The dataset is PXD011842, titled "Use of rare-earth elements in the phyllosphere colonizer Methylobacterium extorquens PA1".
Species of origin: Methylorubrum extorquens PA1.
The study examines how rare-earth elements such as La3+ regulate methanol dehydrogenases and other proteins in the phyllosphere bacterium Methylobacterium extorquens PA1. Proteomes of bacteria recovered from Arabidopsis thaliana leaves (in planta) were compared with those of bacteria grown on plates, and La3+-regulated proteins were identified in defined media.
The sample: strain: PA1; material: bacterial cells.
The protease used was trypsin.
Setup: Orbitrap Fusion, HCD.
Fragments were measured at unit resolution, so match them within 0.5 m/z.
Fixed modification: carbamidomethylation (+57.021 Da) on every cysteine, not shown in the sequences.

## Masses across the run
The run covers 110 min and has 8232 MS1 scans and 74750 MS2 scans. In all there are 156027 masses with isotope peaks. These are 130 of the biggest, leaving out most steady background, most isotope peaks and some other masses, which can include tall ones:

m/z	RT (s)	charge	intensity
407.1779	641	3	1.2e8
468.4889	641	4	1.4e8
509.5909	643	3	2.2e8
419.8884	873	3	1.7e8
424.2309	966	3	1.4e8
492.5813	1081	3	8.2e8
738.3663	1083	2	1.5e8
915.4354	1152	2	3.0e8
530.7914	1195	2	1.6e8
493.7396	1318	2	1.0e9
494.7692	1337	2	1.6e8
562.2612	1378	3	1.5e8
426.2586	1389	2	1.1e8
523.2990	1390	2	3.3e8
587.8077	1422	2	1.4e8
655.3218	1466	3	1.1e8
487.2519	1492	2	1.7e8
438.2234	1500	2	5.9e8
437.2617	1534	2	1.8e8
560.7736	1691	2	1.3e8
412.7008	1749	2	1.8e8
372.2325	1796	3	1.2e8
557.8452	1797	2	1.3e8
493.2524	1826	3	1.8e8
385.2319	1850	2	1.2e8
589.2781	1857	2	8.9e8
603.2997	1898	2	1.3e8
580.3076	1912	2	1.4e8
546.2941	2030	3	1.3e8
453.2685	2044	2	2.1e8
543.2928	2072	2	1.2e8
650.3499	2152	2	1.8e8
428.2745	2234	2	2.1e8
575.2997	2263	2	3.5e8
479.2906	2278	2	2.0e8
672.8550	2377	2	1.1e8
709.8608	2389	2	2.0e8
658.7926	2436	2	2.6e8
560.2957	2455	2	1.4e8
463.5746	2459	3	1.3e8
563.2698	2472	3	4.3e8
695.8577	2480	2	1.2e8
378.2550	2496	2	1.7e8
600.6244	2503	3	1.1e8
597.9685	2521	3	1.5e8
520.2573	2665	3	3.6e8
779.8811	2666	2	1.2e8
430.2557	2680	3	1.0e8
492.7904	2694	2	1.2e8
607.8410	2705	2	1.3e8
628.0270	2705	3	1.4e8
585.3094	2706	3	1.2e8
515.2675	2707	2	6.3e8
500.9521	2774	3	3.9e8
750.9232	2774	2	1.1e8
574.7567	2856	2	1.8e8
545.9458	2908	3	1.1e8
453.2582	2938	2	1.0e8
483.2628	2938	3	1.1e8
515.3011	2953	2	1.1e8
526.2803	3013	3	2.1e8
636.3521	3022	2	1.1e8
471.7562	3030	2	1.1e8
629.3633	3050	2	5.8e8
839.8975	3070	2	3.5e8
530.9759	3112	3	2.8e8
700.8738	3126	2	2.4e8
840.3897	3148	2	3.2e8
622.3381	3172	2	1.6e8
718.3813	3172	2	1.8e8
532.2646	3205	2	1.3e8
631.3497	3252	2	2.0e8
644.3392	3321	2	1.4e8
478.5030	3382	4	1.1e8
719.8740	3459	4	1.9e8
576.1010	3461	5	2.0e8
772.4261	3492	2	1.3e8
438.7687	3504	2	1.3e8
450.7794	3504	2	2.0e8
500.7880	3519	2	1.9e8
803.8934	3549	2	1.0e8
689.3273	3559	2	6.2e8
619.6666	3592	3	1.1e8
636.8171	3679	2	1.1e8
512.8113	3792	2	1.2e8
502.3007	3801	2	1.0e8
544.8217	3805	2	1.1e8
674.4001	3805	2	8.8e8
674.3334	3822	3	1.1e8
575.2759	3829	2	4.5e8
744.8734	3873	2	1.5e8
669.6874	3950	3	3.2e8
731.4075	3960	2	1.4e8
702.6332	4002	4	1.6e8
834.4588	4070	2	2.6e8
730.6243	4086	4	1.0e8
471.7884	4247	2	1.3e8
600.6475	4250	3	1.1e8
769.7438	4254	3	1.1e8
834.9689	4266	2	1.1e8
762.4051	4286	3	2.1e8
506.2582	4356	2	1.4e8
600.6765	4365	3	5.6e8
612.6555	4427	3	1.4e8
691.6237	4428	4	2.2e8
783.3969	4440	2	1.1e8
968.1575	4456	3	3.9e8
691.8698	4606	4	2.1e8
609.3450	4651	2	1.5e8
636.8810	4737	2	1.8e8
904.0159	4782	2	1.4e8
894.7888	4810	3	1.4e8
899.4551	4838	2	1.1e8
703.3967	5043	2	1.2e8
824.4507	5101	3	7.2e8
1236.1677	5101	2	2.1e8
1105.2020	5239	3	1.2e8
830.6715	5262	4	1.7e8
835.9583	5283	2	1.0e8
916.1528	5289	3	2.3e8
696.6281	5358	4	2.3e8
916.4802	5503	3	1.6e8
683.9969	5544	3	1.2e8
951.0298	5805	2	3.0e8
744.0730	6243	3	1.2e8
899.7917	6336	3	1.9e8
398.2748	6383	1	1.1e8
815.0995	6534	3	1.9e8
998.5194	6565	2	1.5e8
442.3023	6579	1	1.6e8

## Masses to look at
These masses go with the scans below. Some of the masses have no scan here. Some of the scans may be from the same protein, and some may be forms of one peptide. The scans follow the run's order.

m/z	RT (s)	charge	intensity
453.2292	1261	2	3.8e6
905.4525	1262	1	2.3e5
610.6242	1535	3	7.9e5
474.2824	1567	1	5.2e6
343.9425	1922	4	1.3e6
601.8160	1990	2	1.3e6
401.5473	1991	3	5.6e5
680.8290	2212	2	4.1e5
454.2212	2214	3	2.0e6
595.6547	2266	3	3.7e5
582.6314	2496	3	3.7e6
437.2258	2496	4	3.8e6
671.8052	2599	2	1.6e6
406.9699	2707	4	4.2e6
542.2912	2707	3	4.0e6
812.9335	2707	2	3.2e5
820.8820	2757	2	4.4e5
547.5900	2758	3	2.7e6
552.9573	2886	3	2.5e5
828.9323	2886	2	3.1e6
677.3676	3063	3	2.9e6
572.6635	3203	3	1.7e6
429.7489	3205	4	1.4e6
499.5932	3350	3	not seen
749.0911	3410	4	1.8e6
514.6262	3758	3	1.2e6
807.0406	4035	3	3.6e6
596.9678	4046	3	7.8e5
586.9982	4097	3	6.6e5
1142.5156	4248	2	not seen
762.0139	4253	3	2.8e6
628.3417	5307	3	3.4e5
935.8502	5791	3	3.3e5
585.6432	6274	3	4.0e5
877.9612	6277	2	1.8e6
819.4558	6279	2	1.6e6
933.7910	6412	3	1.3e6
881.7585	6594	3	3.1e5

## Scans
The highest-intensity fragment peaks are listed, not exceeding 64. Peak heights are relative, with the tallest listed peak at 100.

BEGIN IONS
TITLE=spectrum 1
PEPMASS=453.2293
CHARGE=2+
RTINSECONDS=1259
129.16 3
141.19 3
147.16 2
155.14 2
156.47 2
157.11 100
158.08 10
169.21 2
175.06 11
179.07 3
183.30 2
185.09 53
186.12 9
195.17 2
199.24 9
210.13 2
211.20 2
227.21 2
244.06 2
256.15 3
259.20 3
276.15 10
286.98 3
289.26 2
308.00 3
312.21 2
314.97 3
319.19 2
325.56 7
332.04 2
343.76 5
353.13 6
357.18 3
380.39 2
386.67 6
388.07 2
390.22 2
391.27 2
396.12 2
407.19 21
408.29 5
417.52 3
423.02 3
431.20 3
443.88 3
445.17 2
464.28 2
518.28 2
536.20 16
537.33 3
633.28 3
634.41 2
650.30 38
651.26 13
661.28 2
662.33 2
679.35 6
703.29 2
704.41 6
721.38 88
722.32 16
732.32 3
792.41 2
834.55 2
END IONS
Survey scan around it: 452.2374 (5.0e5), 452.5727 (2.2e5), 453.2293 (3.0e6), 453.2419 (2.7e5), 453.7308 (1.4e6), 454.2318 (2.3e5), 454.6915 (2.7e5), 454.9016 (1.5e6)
Proposed sequence: ALANEMTR
Confidence: 99%
Source protein: 2-oxoglutarate dehydrogenase E1 component (KEC54_09435, A0AAX3WMK6, Methylorubrum extorquens)
Fragment assignments: 175.06 y1 | 276.15 y2 | 407.19 y3 | 536.20 y4 | 650.30 y5 | 721.38 y6 | 185.09 b2 | 256.15 b3 | 259.20 y2-NH3 | 518.28 y4-H2O | 633.28 y5-NH3 | 353.13 b4-NH3 | 157.11 a2 or y1-H2O | 408.29 y3 iso1 | 537.33 y4 iso1 | 634.41 y5-NH3 iso1 | 651.26 y5 iso1 | 722.32 y6 iso1

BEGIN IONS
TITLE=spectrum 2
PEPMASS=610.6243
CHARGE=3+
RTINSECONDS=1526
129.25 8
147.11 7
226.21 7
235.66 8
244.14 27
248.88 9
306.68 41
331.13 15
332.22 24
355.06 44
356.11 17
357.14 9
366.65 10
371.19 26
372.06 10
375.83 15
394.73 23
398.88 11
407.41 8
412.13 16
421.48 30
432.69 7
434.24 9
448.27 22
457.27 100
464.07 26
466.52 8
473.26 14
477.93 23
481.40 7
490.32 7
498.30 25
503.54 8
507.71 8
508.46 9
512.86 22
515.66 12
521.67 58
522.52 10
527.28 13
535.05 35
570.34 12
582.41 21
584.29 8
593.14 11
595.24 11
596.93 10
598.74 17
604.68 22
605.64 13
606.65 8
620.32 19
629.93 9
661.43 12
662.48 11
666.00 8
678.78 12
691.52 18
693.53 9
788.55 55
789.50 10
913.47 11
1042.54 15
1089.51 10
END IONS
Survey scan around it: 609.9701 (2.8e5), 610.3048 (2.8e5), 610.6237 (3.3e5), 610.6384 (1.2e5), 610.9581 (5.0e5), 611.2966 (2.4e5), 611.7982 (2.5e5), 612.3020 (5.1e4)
Proposed sequence: RFGHNEGDEPAFTQPK
Confidence: 99%
Source protein: 2-oxoglutarate dehydrogenase E1 component (KEC54_09435, A0AAX3WMK6, Methylorubrum extorquens)
Fragment assignments: 147.11 y1 | 244.14 y2 | 473.26 y4 | 620.32 y5 | 691.52 y6 | 788.55 y7 | 394.73 y7^2+ | 1089.51 y10 | 498.30 b4 | 306.68 b5^2+ | 371.19 b6^2+ | 913.47 b8 | 457.27 b8^2+ | 1042.54 b9 | 521.67 b9^2+ | 570.34 b10^2+ | 226.21 y2-H2O | 595.24 b5-NH3 | 512.86 b9-H2O^2+ | 596.93 b11-H2O^2+ | 129.25 a1 or y1-H2O | 604.68 parent-H2O^3+ | 789.50 y7 iso1

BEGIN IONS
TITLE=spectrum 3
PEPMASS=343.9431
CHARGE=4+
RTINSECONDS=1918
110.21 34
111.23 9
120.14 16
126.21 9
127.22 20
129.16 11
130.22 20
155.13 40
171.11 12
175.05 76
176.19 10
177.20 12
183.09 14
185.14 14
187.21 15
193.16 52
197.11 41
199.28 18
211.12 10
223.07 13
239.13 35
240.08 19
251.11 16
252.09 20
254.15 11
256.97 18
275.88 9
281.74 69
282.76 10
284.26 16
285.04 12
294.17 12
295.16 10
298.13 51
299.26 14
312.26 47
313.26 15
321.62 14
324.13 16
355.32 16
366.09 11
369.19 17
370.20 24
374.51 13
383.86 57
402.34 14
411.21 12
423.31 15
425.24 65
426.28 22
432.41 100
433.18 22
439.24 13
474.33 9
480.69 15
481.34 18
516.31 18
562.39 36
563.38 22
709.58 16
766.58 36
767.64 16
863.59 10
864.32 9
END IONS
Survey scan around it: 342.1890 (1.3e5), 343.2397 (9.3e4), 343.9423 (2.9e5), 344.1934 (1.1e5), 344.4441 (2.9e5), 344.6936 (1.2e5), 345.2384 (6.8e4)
Proposed sequence: ITTPPPGFHLHR
Confidence: 99%
Source protein: 2-oxoglutarate dehydrogenase E1 component (KEC54_09435, A0AAX3WMK6, Methylorubrum extorquens)
Fragment assignments: 175.05 y1 | 312.26 y2 | 425.24 y3 | 562.39 y4 | 281.74 y4^2+ | 709.58 y5 | 766.58 y6 | 383.86 y6^2+ | 863.59 y7 | 432.41 y7^2+ | 197.11 b2-H2O | 187.21 a2 | 110.21 imm. H | 120.14 imm. F | 426.28 y3 iso1 | 767.64 y6 iso1

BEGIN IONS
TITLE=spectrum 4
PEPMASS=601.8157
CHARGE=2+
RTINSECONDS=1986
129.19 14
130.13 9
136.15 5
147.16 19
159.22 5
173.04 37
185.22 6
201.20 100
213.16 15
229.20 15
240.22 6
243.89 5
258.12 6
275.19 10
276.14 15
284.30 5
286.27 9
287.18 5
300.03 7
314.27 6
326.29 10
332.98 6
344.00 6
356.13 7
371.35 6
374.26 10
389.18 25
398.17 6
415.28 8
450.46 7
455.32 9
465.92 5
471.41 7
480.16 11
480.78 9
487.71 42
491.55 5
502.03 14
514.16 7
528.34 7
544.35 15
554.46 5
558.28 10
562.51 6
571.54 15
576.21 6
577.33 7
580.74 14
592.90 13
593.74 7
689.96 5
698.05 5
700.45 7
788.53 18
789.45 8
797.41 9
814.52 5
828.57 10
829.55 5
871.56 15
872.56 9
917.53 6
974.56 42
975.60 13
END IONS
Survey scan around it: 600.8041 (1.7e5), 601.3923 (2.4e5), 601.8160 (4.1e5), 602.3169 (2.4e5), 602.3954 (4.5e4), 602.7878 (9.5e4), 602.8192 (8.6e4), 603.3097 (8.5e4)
Proposed sequence: DLGEDDALVKK
Confidence: 99%
Source protein: 2-oxoglutarate dehydrogenase E1 component (KEC54_09435, A0AAX3WMK6, Methylorubrum extorquens)
Fragment assignments: 147.16 y1 | 275.19 y2 | 374.26 y3 | 788.53 y7 | 917.53 y8 | 974.56 y9 | 487.71 y9^2+ | 544.35 y10^2+ | 229.20 b2 | 286.27 b3 | 415.28 b4 | 129.19 y1-H2O | 201.20 a2 | 592.90 parent-H2O^2+ | 789.45 y7 iso1 | 975.60 y9 iso1

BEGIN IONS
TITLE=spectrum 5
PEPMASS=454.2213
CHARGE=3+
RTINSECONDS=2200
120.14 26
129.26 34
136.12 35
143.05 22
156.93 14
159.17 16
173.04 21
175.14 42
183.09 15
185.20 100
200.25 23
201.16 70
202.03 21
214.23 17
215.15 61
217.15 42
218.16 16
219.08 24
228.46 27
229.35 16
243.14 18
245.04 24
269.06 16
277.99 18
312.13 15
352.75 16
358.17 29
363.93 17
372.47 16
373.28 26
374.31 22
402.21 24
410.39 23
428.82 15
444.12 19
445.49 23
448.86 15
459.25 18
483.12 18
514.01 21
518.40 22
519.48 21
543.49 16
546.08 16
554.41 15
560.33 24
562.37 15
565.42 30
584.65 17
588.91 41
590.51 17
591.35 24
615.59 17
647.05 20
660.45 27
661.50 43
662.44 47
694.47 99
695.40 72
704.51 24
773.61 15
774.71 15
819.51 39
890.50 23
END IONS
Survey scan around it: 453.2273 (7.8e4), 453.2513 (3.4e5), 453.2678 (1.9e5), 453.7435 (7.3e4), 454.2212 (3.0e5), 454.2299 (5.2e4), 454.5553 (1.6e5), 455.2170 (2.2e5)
Proposed sequence: IEDIADGSTFHR
Confidence: 99%
Source protein: 2-oxoglutarate dehydrogenase E1 component (KEC54_09435, A0AAX3WMK6, Methylorubrum extorquens)
Fragment assignments: 175.14 y1 | 312.13 y2 | 459.25 y3 | 560.33 y4 | 704.51 y6 | 352.75 y6^2+ | 819.51 y7 | 410.39 y7^2+ | 890.50 y8 | 243.14 b2 | 358.17 b3 | 215.15 a2 | 120.14 imm. F

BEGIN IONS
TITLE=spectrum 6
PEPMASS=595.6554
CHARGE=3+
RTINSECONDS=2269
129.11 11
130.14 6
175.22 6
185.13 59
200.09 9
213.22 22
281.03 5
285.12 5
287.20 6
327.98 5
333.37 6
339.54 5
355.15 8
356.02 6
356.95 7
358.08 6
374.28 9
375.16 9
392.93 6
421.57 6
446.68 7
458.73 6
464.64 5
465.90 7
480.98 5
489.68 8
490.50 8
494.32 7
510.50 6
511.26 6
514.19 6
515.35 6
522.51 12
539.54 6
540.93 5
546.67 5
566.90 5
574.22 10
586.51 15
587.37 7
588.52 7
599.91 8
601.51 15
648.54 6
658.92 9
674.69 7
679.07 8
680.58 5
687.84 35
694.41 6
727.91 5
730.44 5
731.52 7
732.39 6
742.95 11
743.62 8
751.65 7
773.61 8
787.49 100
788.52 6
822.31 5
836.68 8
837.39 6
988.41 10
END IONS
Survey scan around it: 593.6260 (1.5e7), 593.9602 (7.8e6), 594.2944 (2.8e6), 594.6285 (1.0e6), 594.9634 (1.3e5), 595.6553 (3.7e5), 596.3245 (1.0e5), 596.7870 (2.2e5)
Proposed sequence: LVAQGDLTQEQLDARK
Confidence: 99%
Source protein: 2-oxoglutarate dehydrogenase E1 component (KEC54_09435, A0AAX3WMK6, Methylorubrum extorquens)
Fragment assignments: 374.28 y3 | 730.44 y6 | 494.32 y8^2+ | 601.51 y10^2+ | 658.92 y11^2+ | 687.84 y12^2+ | 751.65 y13^2+ | 836.68 y15^2+ | 213.22 b2 | 129.11 y1-H2O | 185.13 a2

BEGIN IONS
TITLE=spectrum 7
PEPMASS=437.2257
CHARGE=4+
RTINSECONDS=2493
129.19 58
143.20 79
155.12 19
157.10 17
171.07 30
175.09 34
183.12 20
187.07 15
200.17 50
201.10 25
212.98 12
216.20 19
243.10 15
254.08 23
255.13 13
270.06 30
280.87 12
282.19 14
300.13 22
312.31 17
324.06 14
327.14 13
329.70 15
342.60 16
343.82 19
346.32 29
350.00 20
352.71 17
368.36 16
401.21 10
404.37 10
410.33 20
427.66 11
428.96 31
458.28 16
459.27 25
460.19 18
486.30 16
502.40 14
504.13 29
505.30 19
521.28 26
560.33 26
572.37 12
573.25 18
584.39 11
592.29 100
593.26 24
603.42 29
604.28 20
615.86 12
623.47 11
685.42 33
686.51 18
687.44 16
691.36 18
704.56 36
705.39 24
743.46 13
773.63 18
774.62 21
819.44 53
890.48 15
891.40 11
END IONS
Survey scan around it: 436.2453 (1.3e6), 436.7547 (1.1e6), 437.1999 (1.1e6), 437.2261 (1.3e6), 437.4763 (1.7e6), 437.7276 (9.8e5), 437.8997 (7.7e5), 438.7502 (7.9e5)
Against scan 5, this peptide measures about 385.23 Da heavier. The peaks in common include that scan's y2, y3, y4, y6, y6^2+, y7, y7^2+ and y8. Moved by the same mass: scan 5's b3 to 743.46 (b7 here).
Proposed sequence: AVSKIEDIADGSTFHR
Confidence: 99%
Source protein: 2-oxoglutarate dehydrogenase E1 component (KEC54_09435, A0AAX3WMK6, Methylorubrum extorquens)
Fragment assignments: 175.09 y1 | 312.31 y2 | 459.27 y3 | 560.33 y4 | 280.87 y4^2+ | 704.56 y6 | 352.71 y6^2+ | 819.44 y7 | 410.33 y7^2+ | 890.48 y8 | 502.40 y9^2+ | 171.07 b2 | 743.46 b7 | 428.96 b8^2+ | 143.20 a2 | 891.40 y8 iso1

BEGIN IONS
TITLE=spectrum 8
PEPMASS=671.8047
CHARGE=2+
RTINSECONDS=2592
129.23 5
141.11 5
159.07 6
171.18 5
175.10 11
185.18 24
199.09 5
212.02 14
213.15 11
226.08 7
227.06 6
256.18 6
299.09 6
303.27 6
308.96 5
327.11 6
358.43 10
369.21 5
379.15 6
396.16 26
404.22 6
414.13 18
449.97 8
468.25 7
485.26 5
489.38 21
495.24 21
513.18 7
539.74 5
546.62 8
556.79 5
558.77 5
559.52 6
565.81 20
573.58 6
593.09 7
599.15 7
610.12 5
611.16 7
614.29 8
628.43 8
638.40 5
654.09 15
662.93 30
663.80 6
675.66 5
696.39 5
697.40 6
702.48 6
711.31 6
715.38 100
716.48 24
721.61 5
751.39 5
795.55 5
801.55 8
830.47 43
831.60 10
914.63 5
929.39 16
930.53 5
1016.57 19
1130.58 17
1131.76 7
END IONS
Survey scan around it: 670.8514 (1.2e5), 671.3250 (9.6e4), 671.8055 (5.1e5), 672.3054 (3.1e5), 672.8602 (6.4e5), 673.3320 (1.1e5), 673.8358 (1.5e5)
Proposed sequence: DPNSVDPEWQR
Confidence: 99%
Source protein: 2-oxoglutarate dehydrogenase E1 component (KEC54_09435, A0AAX3WMK6, Methylorubrum extorquens)
Fragment assignments: 175.10 y1 | 303.27 y2 | 489.38 y3 | 715.38 y5 | 358.43 y5^2+ | 830.47 y6 | 929.39 y7 | 1016.57 y8 | 1130.58 y9 | 565.81 y9^2+ | 327.11 b3 | 414.13 b4 | 513.18 b5 | 628.43 b6 | 396.16 b4-H2O | 495.24 b5-H2O | 611.16 b6-NH3 | 185.18 a2 | 299.09 a3 | 485.26 a5 | 662.93 parent-H2O^2+ | 159.07 imm. W | 716.48 y5 iso1 | 831.60 y6 iso1 | 930.53 y7 iso1 | 1131.76 y9 iso1

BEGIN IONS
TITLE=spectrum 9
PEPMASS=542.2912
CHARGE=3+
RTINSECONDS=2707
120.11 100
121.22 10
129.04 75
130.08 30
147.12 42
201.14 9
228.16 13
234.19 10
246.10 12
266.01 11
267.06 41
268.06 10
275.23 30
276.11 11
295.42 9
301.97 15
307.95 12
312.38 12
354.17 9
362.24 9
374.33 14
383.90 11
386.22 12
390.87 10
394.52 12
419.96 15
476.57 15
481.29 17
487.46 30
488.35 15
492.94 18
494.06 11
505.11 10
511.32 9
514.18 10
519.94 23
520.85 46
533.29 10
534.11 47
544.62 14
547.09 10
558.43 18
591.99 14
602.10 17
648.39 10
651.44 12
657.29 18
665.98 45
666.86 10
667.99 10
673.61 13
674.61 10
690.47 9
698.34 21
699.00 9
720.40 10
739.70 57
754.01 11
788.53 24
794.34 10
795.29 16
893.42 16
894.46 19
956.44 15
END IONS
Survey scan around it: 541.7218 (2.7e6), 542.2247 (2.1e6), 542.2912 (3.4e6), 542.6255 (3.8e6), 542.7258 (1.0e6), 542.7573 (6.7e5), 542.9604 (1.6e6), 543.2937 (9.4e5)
Against scan 4, the neutral mass is about 422.23 Da heavier. The peaks in common include that scan's y1, y2, y3, y7 and y10^2+. Shifted by that mass: that scan's b2 to 651.44 (b5 here).
Proposed sequence: FFKDLGEDDALVKK
Confidence: 99%
Source protein: 2-oxoglutarate dehydrogenase E1 component (KEC54_09435, A0AAX3WMK6, Methylorubrum extorquens)
Fragment assignments: 147.12 y1 | 275.23 y2 | 374.33 y3 | 487.46 y4 | 558.43 y5 | 788.53 y7 | 544.62 y10^2+ | 602.10 y11^2+ | 665.98 y12^2+ | 739.70 y13^2+ | 651.44 b5 | 534.11 b9^2+ | 129.04 y1-H2O | 267.06 a2 | 120.11 imm. F

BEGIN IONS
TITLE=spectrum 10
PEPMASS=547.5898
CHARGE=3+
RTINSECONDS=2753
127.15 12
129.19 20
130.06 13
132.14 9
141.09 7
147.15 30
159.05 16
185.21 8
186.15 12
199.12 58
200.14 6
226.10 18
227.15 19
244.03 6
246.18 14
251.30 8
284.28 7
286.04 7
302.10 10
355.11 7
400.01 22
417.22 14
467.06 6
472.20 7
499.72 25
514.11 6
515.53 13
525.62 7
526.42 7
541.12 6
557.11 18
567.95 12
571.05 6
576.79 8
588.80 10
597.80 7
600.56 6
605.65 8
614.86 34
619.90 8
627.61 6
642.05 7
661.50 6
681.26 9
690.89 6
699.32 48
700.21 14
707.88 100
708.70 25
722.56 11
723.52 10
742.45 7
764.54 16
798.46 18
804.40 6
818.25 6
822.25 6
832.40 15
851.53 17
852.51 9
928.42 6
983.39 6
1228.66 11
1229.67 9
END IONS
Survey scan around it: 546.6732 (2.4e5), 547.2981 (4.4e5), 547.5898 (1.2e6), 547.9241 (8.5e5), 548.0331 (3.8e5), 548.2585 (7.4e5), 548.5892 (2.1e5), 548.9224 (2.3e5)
Proposed sequence: ILWDDAEHDENGVK
Confidence: 99%
Source protein: 2-oxoglutarate dehydrogenase E1 component (KEC54_09435, A0AAX3WMK6, Methylorubrum extorquens)
Fragment assignments: 147.15 y1 | 246.18 y2 | 417.22 y4 | 798.46 y7 | 400.01 y7^2+ | 499.72 y9^2+ | 557.11 y10^2+ | 614.86 y11^2+ | 707.88 y12^2+ | 764.54 y13^2+ | 227.15 b2 | 129.19 y1-H2O | 199.12 a2 | 159.05 imm. W

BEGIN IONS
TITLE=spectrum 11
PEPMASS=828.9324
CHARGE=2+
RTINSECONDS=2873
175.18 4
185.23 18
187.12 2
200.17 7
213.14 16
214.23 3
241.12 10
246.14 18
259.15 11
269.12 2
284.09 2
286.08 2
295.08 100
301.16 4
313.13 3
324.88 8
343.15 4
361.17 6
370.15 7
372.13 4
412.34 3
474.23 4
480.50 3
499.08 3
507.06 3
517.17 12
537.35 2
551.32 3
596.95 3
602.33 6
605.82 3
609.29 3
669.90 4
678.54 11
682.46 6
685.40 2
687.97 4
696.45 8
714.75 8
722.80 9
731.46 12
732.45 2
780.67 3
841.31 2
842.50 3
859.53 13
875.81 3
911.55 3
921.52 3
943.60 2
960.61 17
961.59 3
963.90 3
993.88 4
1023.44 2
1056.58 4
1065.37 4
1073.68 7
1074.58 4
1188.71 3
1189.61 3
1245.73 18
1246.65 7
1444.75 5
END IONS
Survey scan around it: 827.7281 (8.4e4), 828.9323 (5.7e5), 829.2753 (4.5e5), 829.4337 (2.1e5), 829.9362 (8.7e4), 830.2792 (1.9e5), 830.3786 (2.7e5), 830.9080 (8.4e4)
Compared with scan 6, this peptide measures about 128.09 Da lighter. Recurring here: that scan's b2. Moved by the same mass, divided by the ion's charge: that scan's y3 to 246.14 (y2 here), y6 to 602.33 (y5 here), y10^2+ to 537.35 (y9^2+ here).
Proposed sequence: LVAQGDLTQEQLDAR
Confidence: 99%
Source protein: 2-oxoglutarate dehydrogenase E1 component (KEC54_09435, A0AAX3WMK6, Methylorubrum extorquens)
Fragment assignments: 175.18 y1 | 246.14 y2 | 361.17 y3 | 474.23 y4 | 602.33 y5 | 731.46 y6 | 859.53 y7 | 960.61 y8 | 1073.68 y9 | 537.35 y9^2+ | 1188.71 y10 | 1245.73 y11 | 1444.75 y13 | 722.80 y13^2+ | 213.14 b2 | 284.09 b3 | 412.34 b4 | 343.15 y3-H2O | 842.50 y7-NH3 | 943.60 y8-NH3 | 1056.58 y9-NH3 | 678.54 y12-H2O^2+ | 185.23 a2 | 732.45 y6 iso1 | 961.59 y8 iso1 | 1074.58 y9 iso1 | 1189.61 y10 iso1 | 1246.65 y11 iso1

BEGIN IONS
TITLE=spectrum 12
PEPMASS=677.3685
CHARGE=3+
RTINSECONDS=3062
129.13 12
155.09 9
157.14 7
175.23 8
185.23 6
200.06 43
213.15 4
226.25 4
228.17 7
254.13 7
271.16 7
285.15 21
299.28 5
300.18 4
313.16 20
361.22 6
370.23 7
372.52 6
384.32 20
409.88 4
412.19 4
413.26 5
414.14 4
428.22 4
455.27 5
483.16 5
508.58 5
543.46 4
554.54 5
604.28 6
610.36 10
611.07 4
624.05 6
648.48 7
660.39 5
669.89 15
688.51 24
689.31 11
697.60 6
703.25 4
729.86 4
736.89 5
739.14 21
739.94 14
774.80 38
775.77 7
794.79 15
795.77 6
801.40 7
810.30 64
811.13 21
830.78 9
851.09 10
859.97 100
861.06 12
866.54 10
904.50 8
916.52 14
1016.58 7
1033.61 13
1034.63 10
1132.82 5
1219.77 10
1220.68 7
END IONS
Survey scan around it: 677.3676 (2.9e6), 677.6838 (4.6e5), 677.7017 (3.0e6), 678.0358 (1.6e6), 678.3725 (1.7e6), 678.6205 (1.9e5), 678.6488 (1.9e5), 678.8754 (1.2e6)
Proposed sequence: GAAIVAATGVSVEQATKDSVR
Confidence: 99%
Source protein: 2-oxoglutarate dehydrogenase E1 component (KEC54_09435, A0AAX3WMK6, Methylorubrum extorquens)
Fragment assignments: 175.23 y1 | 361.22 y3 | 604.28 y5 | 904.50 y8 | 1033.61 y9 | 1219.77 y11 | 610.36 y11^2+ | 688.51 y13^2+ | 739.14 y14^2+ | 774.80 y15^2+ | 810.30 y16^2+ | 129.13 b2 | 200.06 b3 | 313.16 b4 | 412.19 b5 | 483.16 b6 | 554.54 b7 | 1016.58 y9-NH3 | 285.15 a4 | 384.32 a5 | 1034.63 y9 iso1 | 1220.68 y11 iso1

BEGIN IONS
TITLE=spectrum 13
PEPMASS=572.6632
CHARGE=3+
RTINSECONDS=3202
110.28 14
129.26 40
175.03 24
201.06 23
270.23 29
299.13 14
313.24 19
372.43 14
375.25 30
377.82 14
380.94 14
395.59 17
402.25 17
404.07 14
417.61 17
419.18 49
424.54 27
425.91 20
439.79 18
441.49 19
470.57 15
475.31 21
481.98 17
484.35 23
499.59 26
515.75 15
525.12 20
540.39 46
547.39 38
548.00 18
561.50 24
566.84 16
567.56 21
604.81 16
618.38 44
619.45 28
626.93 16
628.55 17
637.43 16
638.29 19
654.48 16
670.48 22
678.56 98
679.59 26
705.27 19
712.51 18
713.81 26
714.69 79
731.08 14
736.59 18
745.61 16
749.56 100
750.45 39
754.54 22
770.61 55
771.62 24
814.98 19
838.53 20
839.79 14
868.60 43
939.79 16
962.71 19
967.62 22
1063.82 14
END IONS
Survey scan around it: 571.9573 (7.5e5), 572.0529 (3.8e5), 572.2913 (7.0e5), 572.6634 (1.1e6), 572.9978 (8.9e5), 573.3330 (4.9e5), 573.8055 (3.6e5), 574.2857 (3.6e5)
Proposed sequence: GRLNVLTNVMAKPFR
Confidence: 99%
Source protein: 2-oxoglutarate dehydrogenase E1 component (KEC54_09435, A0AAX3WMK6, Methylorubrum extorquens)
Fragment assignments: 175.03 y1 | 419.18 y3 | 547.39 y4 | 618.38 y5 | 749.56 y6 | 375.25 y6^2+ | 962.71 y8 | 481.98 y8^2+ | 540.39 b5 | 754.54 b7 | 377.82 b7^2+ | 868.60 b8 | 967.62 b9 | 484.35 b9^2+ | 402.25 y3-NH3 | 475.31 b9-H2O^2+ | 566.84 parent-H2O^3+ | 750.45 y6 iso1

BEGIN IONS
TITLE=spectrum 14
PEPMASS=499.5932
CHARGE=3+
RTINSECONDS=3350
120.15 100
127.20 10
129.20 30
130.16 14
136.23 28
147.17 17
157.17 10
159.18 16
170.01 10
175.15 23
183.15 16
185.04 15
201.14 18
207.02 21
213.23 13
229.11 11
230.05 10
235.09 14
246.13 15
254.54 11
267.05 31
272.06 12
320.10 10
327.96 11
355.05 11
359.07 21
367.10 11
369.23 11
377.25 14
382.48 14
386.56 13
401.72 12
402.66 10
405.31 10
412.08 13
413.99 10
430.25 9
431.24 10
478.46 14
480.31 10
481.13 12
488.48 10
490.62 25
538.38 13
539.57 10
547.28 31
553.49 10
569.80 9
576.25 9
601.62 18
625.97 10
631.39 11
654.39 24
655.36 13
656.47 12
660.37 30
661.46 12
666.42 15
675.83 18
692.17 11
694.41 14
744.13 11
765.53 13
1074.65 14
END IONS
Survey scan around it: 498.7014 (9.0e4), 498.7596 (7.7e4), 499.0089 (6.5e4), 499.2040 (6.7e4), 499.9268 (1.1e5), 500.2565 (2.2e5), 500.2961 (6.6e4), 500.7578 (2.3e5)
Against scan 9, this peptide measures about 128.09 Da lighter. The peaks in common include scan 9's y1. Shifted by that mass, divided by the ion's charge: scan 9's y3 to 246.13 (y2 here), y5 to 430.25 (y4 here), y7 to 660.37 (y6 here), y10^2+ to 480.31 (y9^2+ here).
Proposed sequence: FFKDLGEDDALVK
Confidence: 99%
Source protein: 2-oxoglutarate dehydrogenase E1 component (KEC54_09435, A0AAX3WMK6, Methylorubrum extorquens)
Fragment assignments: 147.17 y1 | 246.13 y2 | 430.25 y4 | 660.37 y6 | 480.31 y9^2+ | 1074.65 y10 | 355.05 b6^2+ | 569.80 b10^2+ | 129.20 y1-H2O | 405.31 b3-H2O | 267.05 a2 | 675.83 b12^2+ or y12^2+ | 120.15 imm. F | 661.46 y6 iso1

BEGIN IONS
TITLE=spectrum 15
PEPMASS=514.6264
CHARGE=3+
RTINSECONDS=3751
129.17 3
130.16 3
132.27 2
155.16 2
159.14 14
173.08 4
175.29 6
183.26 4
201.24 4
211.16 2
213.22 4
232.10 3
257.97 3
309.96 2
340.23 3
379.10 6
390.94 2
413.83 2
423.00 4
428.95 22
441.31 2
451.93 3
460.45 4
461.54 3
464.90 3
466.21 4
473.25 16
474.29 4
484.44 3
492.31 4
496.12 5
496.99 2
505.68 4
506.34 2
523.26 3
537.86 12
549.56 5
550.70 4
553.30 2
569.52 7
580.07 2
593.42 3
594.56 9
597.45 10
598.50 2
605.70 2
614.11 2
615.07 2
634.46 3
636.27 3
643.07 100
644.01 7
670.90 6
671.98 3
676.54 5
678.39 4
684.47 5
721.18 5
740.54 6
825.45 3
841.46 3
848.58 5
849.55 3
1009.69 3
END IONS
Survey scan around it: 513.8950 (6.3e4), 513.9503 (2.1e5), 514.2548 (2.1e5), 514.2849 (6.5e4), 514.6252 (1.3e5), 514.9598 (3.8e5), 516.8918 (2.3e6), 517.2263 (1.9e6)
Proposed sequence: TGVPLETLRDIATR
Confidence: 50%
Could also be: TGVPIETLRDIATR (50%)
The sequence fits with Ile and with Leu.
Source protein: 2-oxoglutarate dehydrogenase E1 component (KEC54_09435, A0AAX3WMK6, Methylorubrum extorquens)
Fragment assignments under the best match: 175.29 y1 | 460.45 y4 | 473.25 y8^2+ | 537.86 y9^2+ | 594.56 y10^2+ | 643.07 y11^2+ | 428.95 y11^3+ | 721.18 y13^2+ | 159.14 b2 | 597.45 b6 | 484.44 b9^2+

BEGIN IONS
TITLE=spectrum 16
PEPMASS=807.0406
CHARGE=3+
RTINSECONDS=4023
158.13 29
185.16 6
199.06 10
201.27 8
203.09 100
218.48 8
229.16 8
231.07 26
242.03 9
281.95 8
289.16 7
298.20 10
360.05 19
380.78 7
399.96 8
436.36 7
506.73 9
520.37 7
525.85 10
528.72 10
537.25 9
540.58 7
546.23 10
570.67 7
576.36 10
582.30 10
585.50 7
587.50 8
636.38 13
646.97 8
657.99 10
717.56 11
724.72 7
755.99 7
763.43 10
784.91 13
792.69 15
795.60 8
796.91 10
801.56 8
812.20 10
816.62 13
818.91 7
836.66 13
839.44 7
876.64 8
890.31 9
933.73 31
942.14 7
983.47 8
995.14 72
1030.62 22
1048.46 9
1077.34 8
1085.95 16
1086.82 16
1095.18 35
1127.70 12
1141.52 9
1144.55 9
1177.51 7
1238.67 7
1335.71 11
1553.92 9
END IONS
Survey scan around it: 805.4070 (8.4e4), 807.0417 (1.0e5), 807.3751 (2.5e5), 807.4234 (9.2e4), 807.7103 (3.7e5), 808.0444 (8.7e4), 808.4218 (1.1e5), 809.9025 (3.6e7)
Proposed sequence: MVEAPIFHCNGDDPEAVTFAAK
Confidence: 99%
Source protein: 2-oxoglutarate dehydrogenase E1 component (KEC54_09435, A0AAX3WMK6, Methylorubrum extorquens)
Fragment assignments: 289.16 y3 | 436.36 y4 | 537.25 y5 | 636.38 y6 | 836.66 y8 | 933.73 y9 | 1048.46 y10 | 582.30 y11^2+ | 816.62 y15^2+ | 890.31 y16^2+ | 995.14 y18^2+ | 1095.18 y20^2+ | 1144.55 y21^2+ | 231.07 b2 | 360.05 b3 | 792.69 b14^2+ | 942.14 b17^2+ | 201.27 y2-NH3 | 520.37 y5-NH3 | 1238.67 b11-H2O | 983.47 b18-H2O^2+ | 203.09 a2 | 1030.62 y19^2+ or y10-H2O

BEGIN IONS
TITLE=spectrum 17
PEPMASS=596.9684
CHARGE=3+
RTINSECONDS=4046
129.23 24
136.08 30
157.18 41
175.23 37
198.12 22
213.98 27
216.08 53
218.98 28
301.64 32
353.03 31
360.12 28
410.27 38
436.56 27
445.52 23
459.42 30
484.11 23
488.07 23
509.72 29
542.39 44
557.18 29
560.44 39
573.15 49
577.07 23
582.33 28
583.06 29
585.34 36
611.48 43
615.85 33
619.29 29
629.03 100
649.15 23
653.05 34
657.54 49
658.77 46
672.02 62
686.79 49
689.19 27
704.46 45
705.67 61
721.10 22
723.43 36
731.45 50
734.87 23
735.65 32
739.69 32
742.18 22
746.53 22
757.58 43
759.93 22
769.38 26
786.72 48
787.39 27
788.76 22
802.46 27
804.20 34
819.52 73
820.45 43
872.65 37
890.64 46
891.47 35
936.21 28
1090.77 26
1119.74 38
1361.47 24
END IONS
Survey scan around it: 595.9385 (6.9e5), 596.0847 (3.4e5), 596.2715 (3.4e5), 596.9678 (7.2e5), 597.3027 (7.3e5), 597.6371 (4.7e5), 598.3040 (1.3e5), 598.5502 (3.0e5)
Relative to scan 7, this peptide measures about 43.01 Da heavier. Recurring here: scan 7's y1, y3, y4, y6, y6^2+, y7 and y8.
Proposed sequence: [Carbamyl]-AVSKIEDIADGSTFHR
Confidence: 85%
Could also be: something unlisted (15%)
Source protein: 2-oxoglutarate dehydrogenase E1 component (KEC54_09435, A0AAX3WMK6, Methylorubrum extorquens)
Fragment assignments: 175.23 y1 | 459.42 y3 | 560.44 y4 | 704.46 y6 | 353.03 y6^2+ | 819.52 y7 | 890.64 y8 | 788.76 y14^2+ | 542.39 b5 | 739.69 b14^2+ | 802.46 y7-NH3 | 820.45 y7 iso1

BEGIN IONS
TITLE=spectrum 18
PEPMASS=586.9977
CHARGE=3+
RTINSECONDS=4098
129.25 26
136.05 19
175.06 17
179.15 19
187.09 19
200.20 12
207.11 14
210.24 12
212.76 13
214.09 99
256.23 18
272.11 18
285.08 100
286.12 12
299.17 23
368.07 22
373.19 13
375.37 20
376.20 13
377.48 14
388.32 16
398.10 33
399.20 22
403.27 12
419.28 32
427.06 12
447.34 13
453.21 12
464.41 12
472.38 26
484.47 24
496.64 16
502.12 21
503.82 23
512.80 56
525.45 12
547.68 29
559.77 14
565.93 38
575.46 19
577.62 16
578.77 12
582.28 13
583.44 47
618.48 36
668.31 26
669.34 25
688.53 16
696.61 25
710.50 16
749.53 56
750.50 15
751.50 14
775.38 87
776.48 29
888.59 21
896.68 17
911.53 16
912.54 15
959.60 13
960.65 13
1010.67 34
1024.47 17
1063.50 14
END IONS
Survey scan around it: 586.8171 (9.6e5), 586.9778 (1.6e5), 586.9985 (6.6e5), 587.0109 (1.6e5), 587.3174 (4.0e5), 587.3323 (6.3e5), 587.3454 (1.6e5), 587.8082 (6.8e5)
Proposed sequence: unassigned

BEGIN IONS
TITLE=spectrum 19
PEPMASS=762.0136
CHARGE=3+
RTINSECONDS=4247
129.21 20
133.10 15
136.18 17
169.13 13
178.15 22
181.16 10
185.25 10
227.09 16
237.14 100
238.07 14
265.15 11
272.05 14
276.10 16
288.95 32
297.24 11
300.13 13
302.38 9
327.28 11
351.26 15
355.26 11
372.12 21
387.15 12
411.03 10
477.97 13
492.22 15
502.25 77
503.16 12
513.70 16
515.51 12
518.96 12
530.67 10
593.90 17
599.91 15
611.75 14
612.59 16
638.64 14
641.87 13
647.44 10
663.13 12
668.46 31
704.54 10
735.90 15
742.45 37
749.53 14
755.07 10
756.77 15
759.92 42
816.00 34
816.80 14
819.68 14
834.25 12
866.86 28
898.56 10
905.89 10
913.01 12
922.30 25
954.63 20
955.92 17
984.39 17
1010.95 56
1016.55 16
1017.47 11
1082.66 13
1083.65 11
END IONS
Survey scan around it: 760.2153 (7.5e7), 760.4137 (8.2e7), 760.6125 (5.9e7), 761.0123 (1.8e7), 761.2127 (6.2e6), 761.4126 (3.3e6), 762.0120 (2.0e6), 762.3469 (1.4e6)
Proposed sequence: TYCQTLGVEFMHISDPEEK
Confidence: 90%
Source protein: 2-oxoglutarate dehydrogenase E1 component (KEC54_09435, A0AAX3WMK6, Methylorubrum extorquens)
Fragment assignments: 276.10 y2 | 502.25 y4 | 954.63 y8 | 477.97 y8^2+ | 816.00 y14^2+ | 866.86 y15^2+ | 1010.95 y17^2+ | 265.15 b2 | 834.25 b14^2+ | 387.15 y3-H2O | 237.14 a2 | 136.18 imm. Y | 503.16 y4 iso1

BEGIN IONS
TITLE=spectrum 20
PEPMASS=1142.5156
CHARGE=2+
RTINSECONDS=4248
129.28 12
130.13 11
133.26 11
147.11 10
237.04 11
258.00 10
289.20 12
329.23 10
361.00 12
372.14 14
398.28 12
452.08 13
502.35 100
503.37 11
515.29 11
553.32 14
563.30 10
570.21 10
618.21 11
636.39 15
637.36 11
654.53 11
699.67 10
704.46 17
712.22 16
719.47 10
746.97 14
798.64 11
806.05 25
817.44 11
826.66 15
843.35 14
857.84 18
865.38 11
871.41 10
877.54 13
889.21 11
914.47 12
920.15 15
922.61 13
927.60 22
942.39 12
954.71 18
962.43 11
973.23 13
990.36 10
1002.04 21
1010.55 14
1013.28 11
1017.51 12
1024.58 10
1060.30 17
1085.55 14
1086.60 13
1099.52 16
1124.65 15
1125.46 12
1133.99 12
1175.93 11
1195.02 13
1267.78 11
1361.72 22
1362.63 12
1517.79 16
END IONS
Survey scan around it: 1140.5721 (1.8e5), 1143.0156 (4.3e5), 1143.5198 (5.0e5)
Proposed sequence: TYCQTLGVEFMHISDPEEK
Confidence: 99%
Source protein: 2-oxoglutarate dehydrogenase E1 component (KEC54_09435, A0AAX3WMK6, Methylorubrum extorquens)
Fragment assignments: 147.11 y1 | 502.35 y4 | 704.46 y6 | 817.44 y7 | 1085.55 y9 | 1361.72 y11 | 1517.79 y13 | 1010.55 y17^2+ | 553.32 b4 | 129.28 y1-H2O | 636.39 b5-H2O | 1024.58 a9 | 503.37 y4 iso1 | 1362.63 y11 iso1

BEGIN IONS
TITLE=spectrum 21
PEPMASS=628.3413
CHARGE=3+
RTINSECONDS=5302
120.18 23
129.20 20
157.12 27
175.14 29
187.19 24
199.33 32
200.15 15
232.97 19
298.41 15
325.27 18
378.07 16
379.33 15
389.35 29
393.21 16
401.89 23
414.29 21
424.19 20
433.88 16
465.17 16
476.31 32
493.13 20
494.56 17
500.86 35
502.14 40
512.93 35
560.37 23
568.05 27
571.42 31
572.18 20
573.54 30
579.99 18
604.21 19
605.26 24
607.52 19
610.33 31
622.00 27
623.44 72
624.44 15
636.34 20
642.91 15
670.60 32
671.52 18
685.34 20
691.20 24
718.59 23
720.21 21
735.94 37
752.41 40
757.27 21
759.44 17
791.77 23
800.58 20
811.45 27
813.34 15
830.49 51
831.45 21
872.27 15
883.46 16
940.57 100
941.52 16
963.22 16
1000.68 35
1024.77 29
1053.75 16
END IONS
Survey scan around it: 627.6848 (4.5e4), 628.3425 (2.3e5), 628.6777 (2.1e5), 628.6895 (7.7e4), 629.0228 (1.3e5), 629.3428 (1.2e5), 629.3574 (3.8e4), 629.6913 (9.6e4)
Proposed sequence: KIFLDNVLGMEFSTIR
Confidence: 99%
Source protein: 2-oxoglutarate dehydrogenase E1 component (KEC54_09435, A0AAX3WMK6, Methylorubrum extorquens)
Fragment assignments: 175.14 y1 | 476.31 y4 | 623.44 y5 | 752.41 y6 | 883.46 y7 | 940.57 y8 | 830.49 b7 | 1000.68 b9 | 500.86 b9^2+ | 157.12 y1-H2O | 389.35 y3 or b3 | 120.18 imm. F | 624.44 y5 iso1 | 831.45 b7 iso1 | 941.52 y8 iso1

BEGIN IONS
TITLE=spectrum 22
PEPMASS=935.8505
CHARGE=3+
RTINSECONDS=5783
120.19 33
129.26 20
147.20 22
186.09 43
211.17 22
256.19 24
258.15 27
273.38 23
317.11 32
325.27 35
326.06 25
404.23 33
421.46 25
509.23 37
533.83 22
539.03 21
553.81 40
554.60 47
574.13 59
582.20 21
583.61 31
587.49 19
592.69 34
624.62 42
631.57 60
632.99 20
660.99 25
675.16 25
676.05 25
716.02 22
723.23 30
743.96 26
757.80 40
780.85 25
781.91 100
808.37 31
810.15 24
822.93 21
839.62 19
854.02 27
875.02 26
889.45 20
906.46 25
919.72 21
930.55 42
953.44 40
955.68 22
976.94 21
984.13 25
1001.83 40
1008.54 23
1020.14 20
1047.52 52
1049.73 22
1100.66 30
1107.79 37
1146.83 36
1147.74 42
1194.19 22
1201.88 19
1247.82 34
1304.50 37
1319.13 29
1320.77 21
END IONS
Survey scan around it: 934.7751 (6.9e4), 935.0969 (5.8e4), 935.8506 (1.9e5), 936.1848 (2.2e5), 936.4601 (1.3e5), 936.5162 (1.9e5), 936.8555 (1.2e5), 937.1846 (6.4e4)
Proposed sequence: VLPLLIHGDAAFAGQGVVAECLGLSGLK
Confidence: 90%
Source protein: 2-oxoglutarate dehydrogenase E1 component (KEC54_09435, A0AAX3WMK6, Methylorubrum extorquens)
Fragment assignments: 147.20 y1 | 317.11 y3 | 404.23 y4 | 1047.52 y10 | 1146.83 y11 | 716.02 y14^2+ | 889.45 y18^2+ | 757.80 y23^3+ | 1100.66 b11 | 1247.82 b12 | 624.62 b12^2+ | 780.85 b16^2+ | 1201.88 b24^2+ | 906.46 b19-H2O^2+ | 1107.79 b22-H2O^2+ | 574.13 y6 or y11^2+ | 120.19 imm. F

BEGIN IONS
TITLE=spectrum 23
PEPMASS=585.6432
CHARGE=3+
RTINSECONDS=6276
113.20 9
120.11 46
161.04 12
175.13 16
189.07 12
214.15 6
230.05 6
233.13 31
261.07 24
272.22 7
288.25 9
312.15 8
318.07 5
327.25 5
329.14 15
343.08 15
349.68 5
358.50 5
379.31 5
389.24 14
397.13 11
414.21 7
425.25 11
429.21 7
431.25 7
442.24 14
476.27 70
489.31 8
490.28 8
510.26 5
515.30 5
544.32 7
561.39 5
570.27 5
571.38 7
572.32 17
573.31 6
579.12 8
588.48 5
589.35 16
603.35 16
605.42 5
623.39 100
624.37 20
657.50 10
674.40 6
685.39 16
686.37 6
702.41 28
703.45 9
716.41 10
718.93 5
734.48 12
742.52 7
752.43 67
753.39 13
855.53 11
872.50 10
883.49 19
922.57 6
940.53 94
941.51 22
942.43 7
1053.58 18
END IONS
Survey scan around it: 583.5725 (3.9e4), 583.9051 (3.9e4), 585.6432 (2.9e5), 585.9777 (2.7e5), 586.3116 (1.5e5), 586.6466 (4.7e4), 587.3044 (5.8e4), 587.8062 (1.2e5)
Relative to scan 21, the neutral mass is about 128.09 Da lighter. The peaks in common include scan 21's y1, y4, y5, y6, y7 and y8. Moved by the same mass: that scan's b7 to 702.41 (b6 here), b9 to 872.50 (b8 here).
Proposed sequence: IFLDNVLGMEFSTIR
Confidence: 99%
Source protein: 2-oxoglutarate dehydrogenase E1 component (KEC54_09435, A0AAX3WMK6, Methylorubrum extorquens)
Fragment assignments: 175.13 y1 | 288.25 y2 | 389.24 y3 | 476.27 y4 | 623.39 y5 | 752.43 y6 | 883.49 y7 | 442.24 y7^2+ | 940.53 y8 | 1053.58 y9 | 261.07 b2 | 489.31 b4 | 603.35 b5 | 702.41 b6 | 872.50 b8 | 605.42 y5-H2O | 685.39 b6-NH3 | 855.53 b8-NH3 | 233.13 a2 | 674.40 a6 | 734.48 b13^2+ or y6-H2O | 120.11 imm. F | 624.37 y5 iso1 | 686.37 b6-NH3 iso1 | 703.45 b6 iso1 | 753.39 y6 iso1 | 941.51 y8 iso1

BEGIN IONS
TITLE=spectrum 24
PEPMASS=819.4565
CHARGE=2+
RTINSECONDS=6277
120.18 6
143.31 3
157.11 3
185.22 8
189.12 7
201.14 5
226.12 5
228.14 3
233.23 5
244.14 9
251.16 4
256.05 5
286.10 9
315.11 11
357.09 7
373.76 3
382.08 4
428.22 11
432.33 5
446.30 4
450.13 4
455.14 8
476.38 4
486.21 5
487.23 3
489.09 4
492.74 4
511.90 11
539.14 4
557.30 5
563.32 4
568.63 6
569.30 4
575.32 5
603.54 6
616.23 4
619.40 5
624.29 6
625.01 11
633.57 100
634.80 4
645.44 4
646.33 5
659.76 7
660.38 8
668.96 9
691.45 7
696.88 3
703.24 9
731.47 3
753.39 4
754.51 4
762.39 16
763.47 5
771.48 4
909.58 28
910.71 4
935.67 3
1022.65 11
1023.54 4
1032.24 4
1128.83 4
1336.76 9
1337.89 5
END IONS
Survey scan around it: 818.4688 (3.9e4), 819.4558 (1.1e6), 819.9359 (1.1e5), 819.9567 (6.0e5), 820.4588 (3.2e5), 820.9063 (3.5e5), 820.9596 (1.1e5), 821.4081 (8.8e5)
Proposed sequence: HLAQLQAFLNEALAV
Confidence: 99%
Source protein: 2-oxoglutarate dehydrogenase E1 component (KEC54_09435, A0AAX3WMK6, Methylorubrum extorquens)
Fragment assignments: 189.12 y2 | 251.16 b2 | 563.32 b5 | 691.45 b6 | 762.39 b7 | 909.58 b8 | 1022.65 b9 | 511.90 b9^2+ | 633.57 b11^2+ | 1336.76 b12 | 668.96 b12^2+ | 233.23 b2-H2O | 432.33 b4-H2O | 120.18 imm. F | 763.47 b7 iso1 | 910.71 b8 iso1 | 1023.54 b9 iso1 | 1337.89 b12 iso1

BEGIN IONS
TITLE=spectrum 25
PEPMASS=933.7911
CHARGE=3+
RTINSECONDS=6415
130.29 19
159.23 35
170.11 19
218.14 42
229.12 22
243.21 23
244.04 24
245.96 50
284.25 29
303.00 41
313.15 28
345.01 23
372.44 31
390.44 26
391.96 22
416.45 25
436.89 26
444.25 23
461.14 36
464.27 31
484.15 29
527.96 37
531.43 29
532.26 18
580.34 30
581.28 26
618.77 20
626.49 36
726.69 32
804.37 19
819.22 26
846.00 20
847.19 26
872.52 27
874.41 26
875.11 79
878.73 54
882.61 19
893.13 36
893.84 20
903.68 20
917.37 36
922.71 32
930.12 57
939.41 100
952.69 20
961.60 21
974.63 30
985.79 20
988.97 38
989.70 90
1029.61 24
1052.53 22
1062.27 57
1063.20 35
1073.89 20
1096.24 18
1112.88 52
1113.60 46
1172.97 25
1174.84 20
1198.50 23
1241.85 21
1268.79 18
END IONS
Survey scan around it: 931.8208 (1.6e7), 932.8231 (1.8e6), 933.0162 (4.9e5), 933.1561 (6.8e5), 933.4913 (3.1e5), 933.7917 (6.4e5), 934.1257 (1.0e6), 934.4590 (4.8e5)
Proposed sequence: NMGSWTFVEPYLDWVLGQAGSASKR
Confidence: 99%
Source protein: 2-oxoglutarate dehydrogenase E1 component (KEC54_09435, A0AAX3WMK6, Methylorubrum extorquens)
Fragment assignments: 461.14 y4 | 804.37 y8 | 874.41 y16^2+ | 939.41 y17^2+ | 626.49 y17^3+ | 988.97 y18^2+ | 1112.88 y20^2+ | 245.96 b2 | 303.00 b3 or y2 | 1062.27 y19^2+ or b18^2+

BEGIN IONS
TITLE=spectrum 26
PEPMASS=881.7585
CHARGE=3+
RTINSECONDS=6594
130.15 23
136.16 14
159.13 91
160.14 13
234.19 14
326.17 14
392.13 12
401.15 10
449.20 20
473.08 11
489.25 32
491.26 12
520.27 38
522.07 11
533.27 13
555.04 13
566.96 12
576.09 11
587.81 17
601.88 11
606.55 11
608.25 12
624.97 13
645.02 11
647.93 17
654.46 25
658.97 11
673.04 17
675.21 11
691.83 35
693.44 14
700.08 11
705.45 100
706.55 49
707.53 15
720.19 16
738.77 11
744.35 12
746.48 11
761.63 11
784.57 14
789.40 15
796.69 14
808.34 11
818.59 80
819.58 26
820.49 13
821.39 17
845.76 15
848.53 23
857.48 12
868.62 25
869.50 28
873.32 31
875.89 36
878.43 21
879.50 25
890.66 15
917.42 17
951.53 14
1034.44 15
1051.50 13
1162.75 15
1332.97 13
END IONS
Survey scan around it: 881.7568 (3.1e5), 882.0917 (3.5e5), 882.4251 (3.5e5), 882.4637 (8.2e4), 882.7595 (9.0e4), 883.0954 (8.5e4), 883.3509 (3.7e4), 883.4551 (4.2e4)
Proposed sequence: NMGSWTFVEPYLDWVLGQAGSASK
Confidence: 90%
Source protein: 2-oxoglutarate dehydrogenase E1 component (KEC54_09435, A0AAX3WMK6, Methylorubrum extorquens)
Fragment assignments: 234.19 y2 | 392.13 y4 | 449.20 y5 | 520.27 y6 | 705.45 y8 | 818.59 y9 | 917.42 y10 | 796.69 y15^2+ | 576.09 b5 | 130.15 y1-NH3 | 1034.44 b9-H2O or y19^2+ | 875.89 parent-H2O^3+ | 136.16 imm. Y | 159.13 imm. W | 706.55 y8 iso1 | 819.58 y9 iso1

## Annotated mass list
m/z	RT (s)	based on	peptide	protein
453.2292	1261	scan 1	ALANEMTR	2-oxoglutarate dehydrogenase E1 component (A0AAX3WMK6)
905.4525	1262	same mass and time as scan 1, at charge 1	ALANEMTR	2-oxoglutarate dehydrogenase E1 component (A0AAX3WMK6)
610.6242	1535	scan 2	RFGHNEGDEPAFTQPK	2-oxoglutarate dehydrogenase E1 component (A0AAX3WMK6)
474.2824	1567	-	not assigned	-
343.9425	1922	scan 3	ITTPPPGFHLHR	2-oxoglutarate dehydrogenase E1 component (A0AAX3WMK6)
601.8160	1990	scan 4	DLGEDDALVKK	2-oxoglutarate dehydrogenase E1 component (A0AAX3WMK6)
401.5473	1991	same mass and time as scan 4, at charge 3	DLGEDDALVKK	2-oxoglutarate dehydrogenase E1 component (A0AAX3WMK6)
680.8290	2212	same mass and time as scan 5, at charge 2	IEDIADGSTFHR	2-oxoglutarate dehydrogenase E1 component (A0AAX3WMK6)
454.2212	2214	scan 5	IEDIADGSTFHR	2-oxoglutarate dehydrogenase E1 component (A0AAX3WMK6)
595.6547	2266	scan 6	LVAQGDLTQEQLDARK	2-oxoglutarate dehydrogenase E1 component (A0AAX3WMK6)
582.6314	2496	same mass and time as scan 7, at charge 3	AVSKIEDIADGSTFHR	2-oxoglutarate dehydrogenase E1 component (A0AAX3WMK6)
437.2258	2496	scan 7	AVSKIEDIADGSTFHR	2-oxoglutarate dehydrogenase E1 component (A0AAX3WMK6)
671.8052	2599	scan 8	DPNSVDPEWQR	2-oxoglutarate dehydrogenase E1 component (A0AAX3WMK6)
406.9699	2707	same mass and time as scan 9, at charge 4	FFKDLGEDDALVKK	2-oxoglutarate dehydrogenase E1 component (A0AAX3WMK6)
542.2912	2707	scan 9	FFKDLGEDDALVKK	2-oxoglutarate dehydrogenase E1 component (A0AAX3WMK6)
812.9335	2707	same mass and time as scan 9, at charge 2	FFKDLGEDDALVKK	2-oxoglutarate dehydrogenase E1 component (A0AAX3WMK6)
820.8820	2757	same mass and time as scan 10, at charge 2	ILWDDAEHDENGVK	2-oxoglutarate dehydrogenase E1 component (A0AAX3WMK6)
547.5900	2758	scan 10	ILWDDAEHDENGVK	2-oxoglutarate dehydrogenase E1 component (A0AAX3WMK6)
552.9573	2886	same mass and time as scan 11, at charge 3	LVAQGDLTQEQLDAR	2-oxoglutarate dehydrogenase E1 component (A0AAX3WMK6)
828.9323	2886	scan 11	LVAQGDLTQEQLDAR	2-oxoglutarate dehydrogenase E1 component (A0AAX3WMK6)
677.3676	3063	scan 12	GAAIVAATGVSVEQATKDSVR	2-oxoglutarate dehydrogenase E1 component (A0AAX3WMK6)
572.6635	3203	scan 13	GRLNVLTNVMAKPFR	2-oxoglutarate dehydrogenase E1 component (A0AAX3WMK6)
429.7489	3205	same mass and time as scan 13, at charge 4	GRLNVLTNVMAKPFR	2-oxoglutarate dehydrogenase E1 component (A0AAX3WMK6)
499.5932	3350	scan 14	FFKDLGEDDALVK	2-oxoglutarate dehydrogenase E1 component (A0AAX3WMK6)
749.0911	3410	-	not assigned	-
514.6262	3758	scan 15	TGVPLETLRDIATR (I or L uncertain)	2-oxoglutarate dehydrogenase E1 component (A0AAX3WMK6)
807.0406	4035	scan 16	MVEAPIFHCNGDDPEAVTFAAK	2-oxoglutarate dehydrogenase E1 component (A0AAX3WMK6)
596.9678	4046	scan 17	[Carbamyl]-AVSKIEDIADGSTFHR	2-oxoglutarate dehydrogenase E1 component (A0AAX3WMK6)
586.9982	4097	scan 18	not assigned	-
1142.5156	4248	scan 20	TYCQTLGVEFMHISDPEEK	2-oxoglutarate dehydrogenase E1 component (A0AAX3WMK6)
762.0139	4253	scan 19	TYCQTLGVEFMHISDPEEK	2-oxoglutarate dehydrogenase E1 component (A0AAX3WMK6)
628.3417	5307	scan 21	KIFLDNVLGMEFSTIR	2-oxoglutarate dehydrogenase E1 component (A0AAX3WMK6)
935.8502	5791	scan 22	VLPLLIHGDAAFAGQGVVAECLGLSGLK	2-oxoglutarate dehydrogenase E1 component (A0AAX3WMK6)
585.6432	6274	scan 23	IFLDNVLGMEFSTIR	2-oxoglutarate dehydrogenase E1 component (A0AAX3WMK6)
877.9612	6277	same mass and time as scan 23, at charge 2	IFLDNVLGMEFSTIR	2-oxoglutarate dehydrogenase E1 component (A0AAX3WMK6)
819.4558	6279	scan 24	HLAQLQAFLNEALAV	2-oxoglutarate dehydrogenase E1 component (A0AAX3WMK6)
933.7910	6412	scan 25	NMGSWTFVEPYLDWVLGQAGSASKR	2-oxoglutarate dehydrogenase E1 component (A0AAX3WMK6)
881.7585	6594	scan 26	NMGSWTFVEPYLDWVLGQAGSASK	2-oxoglutarate dehydrogenase E1 component (A0AAX3WMK6)

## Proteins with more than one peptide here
- Scans 1, 2, 3, 4, 5, 6, 7, 8, 9, 10, 11, 12, 13, 14, 15, 16, 17, 19, 20, 21, 22, 23, 24, 25 and 26: 23 peptides of 2-oxoglutarate dehydrogenase E1 component (KEC54_09435, A0AAX3WMK6, Methylorubrum extorquens). These scans cover residues 34-58, 112-132, 179-194, 203-221, 304-318, 396-423, 460-481, 503-518, 537-552, 599-624, 839-868, 916-923, 938-962 and 982-996 of its 996 residues.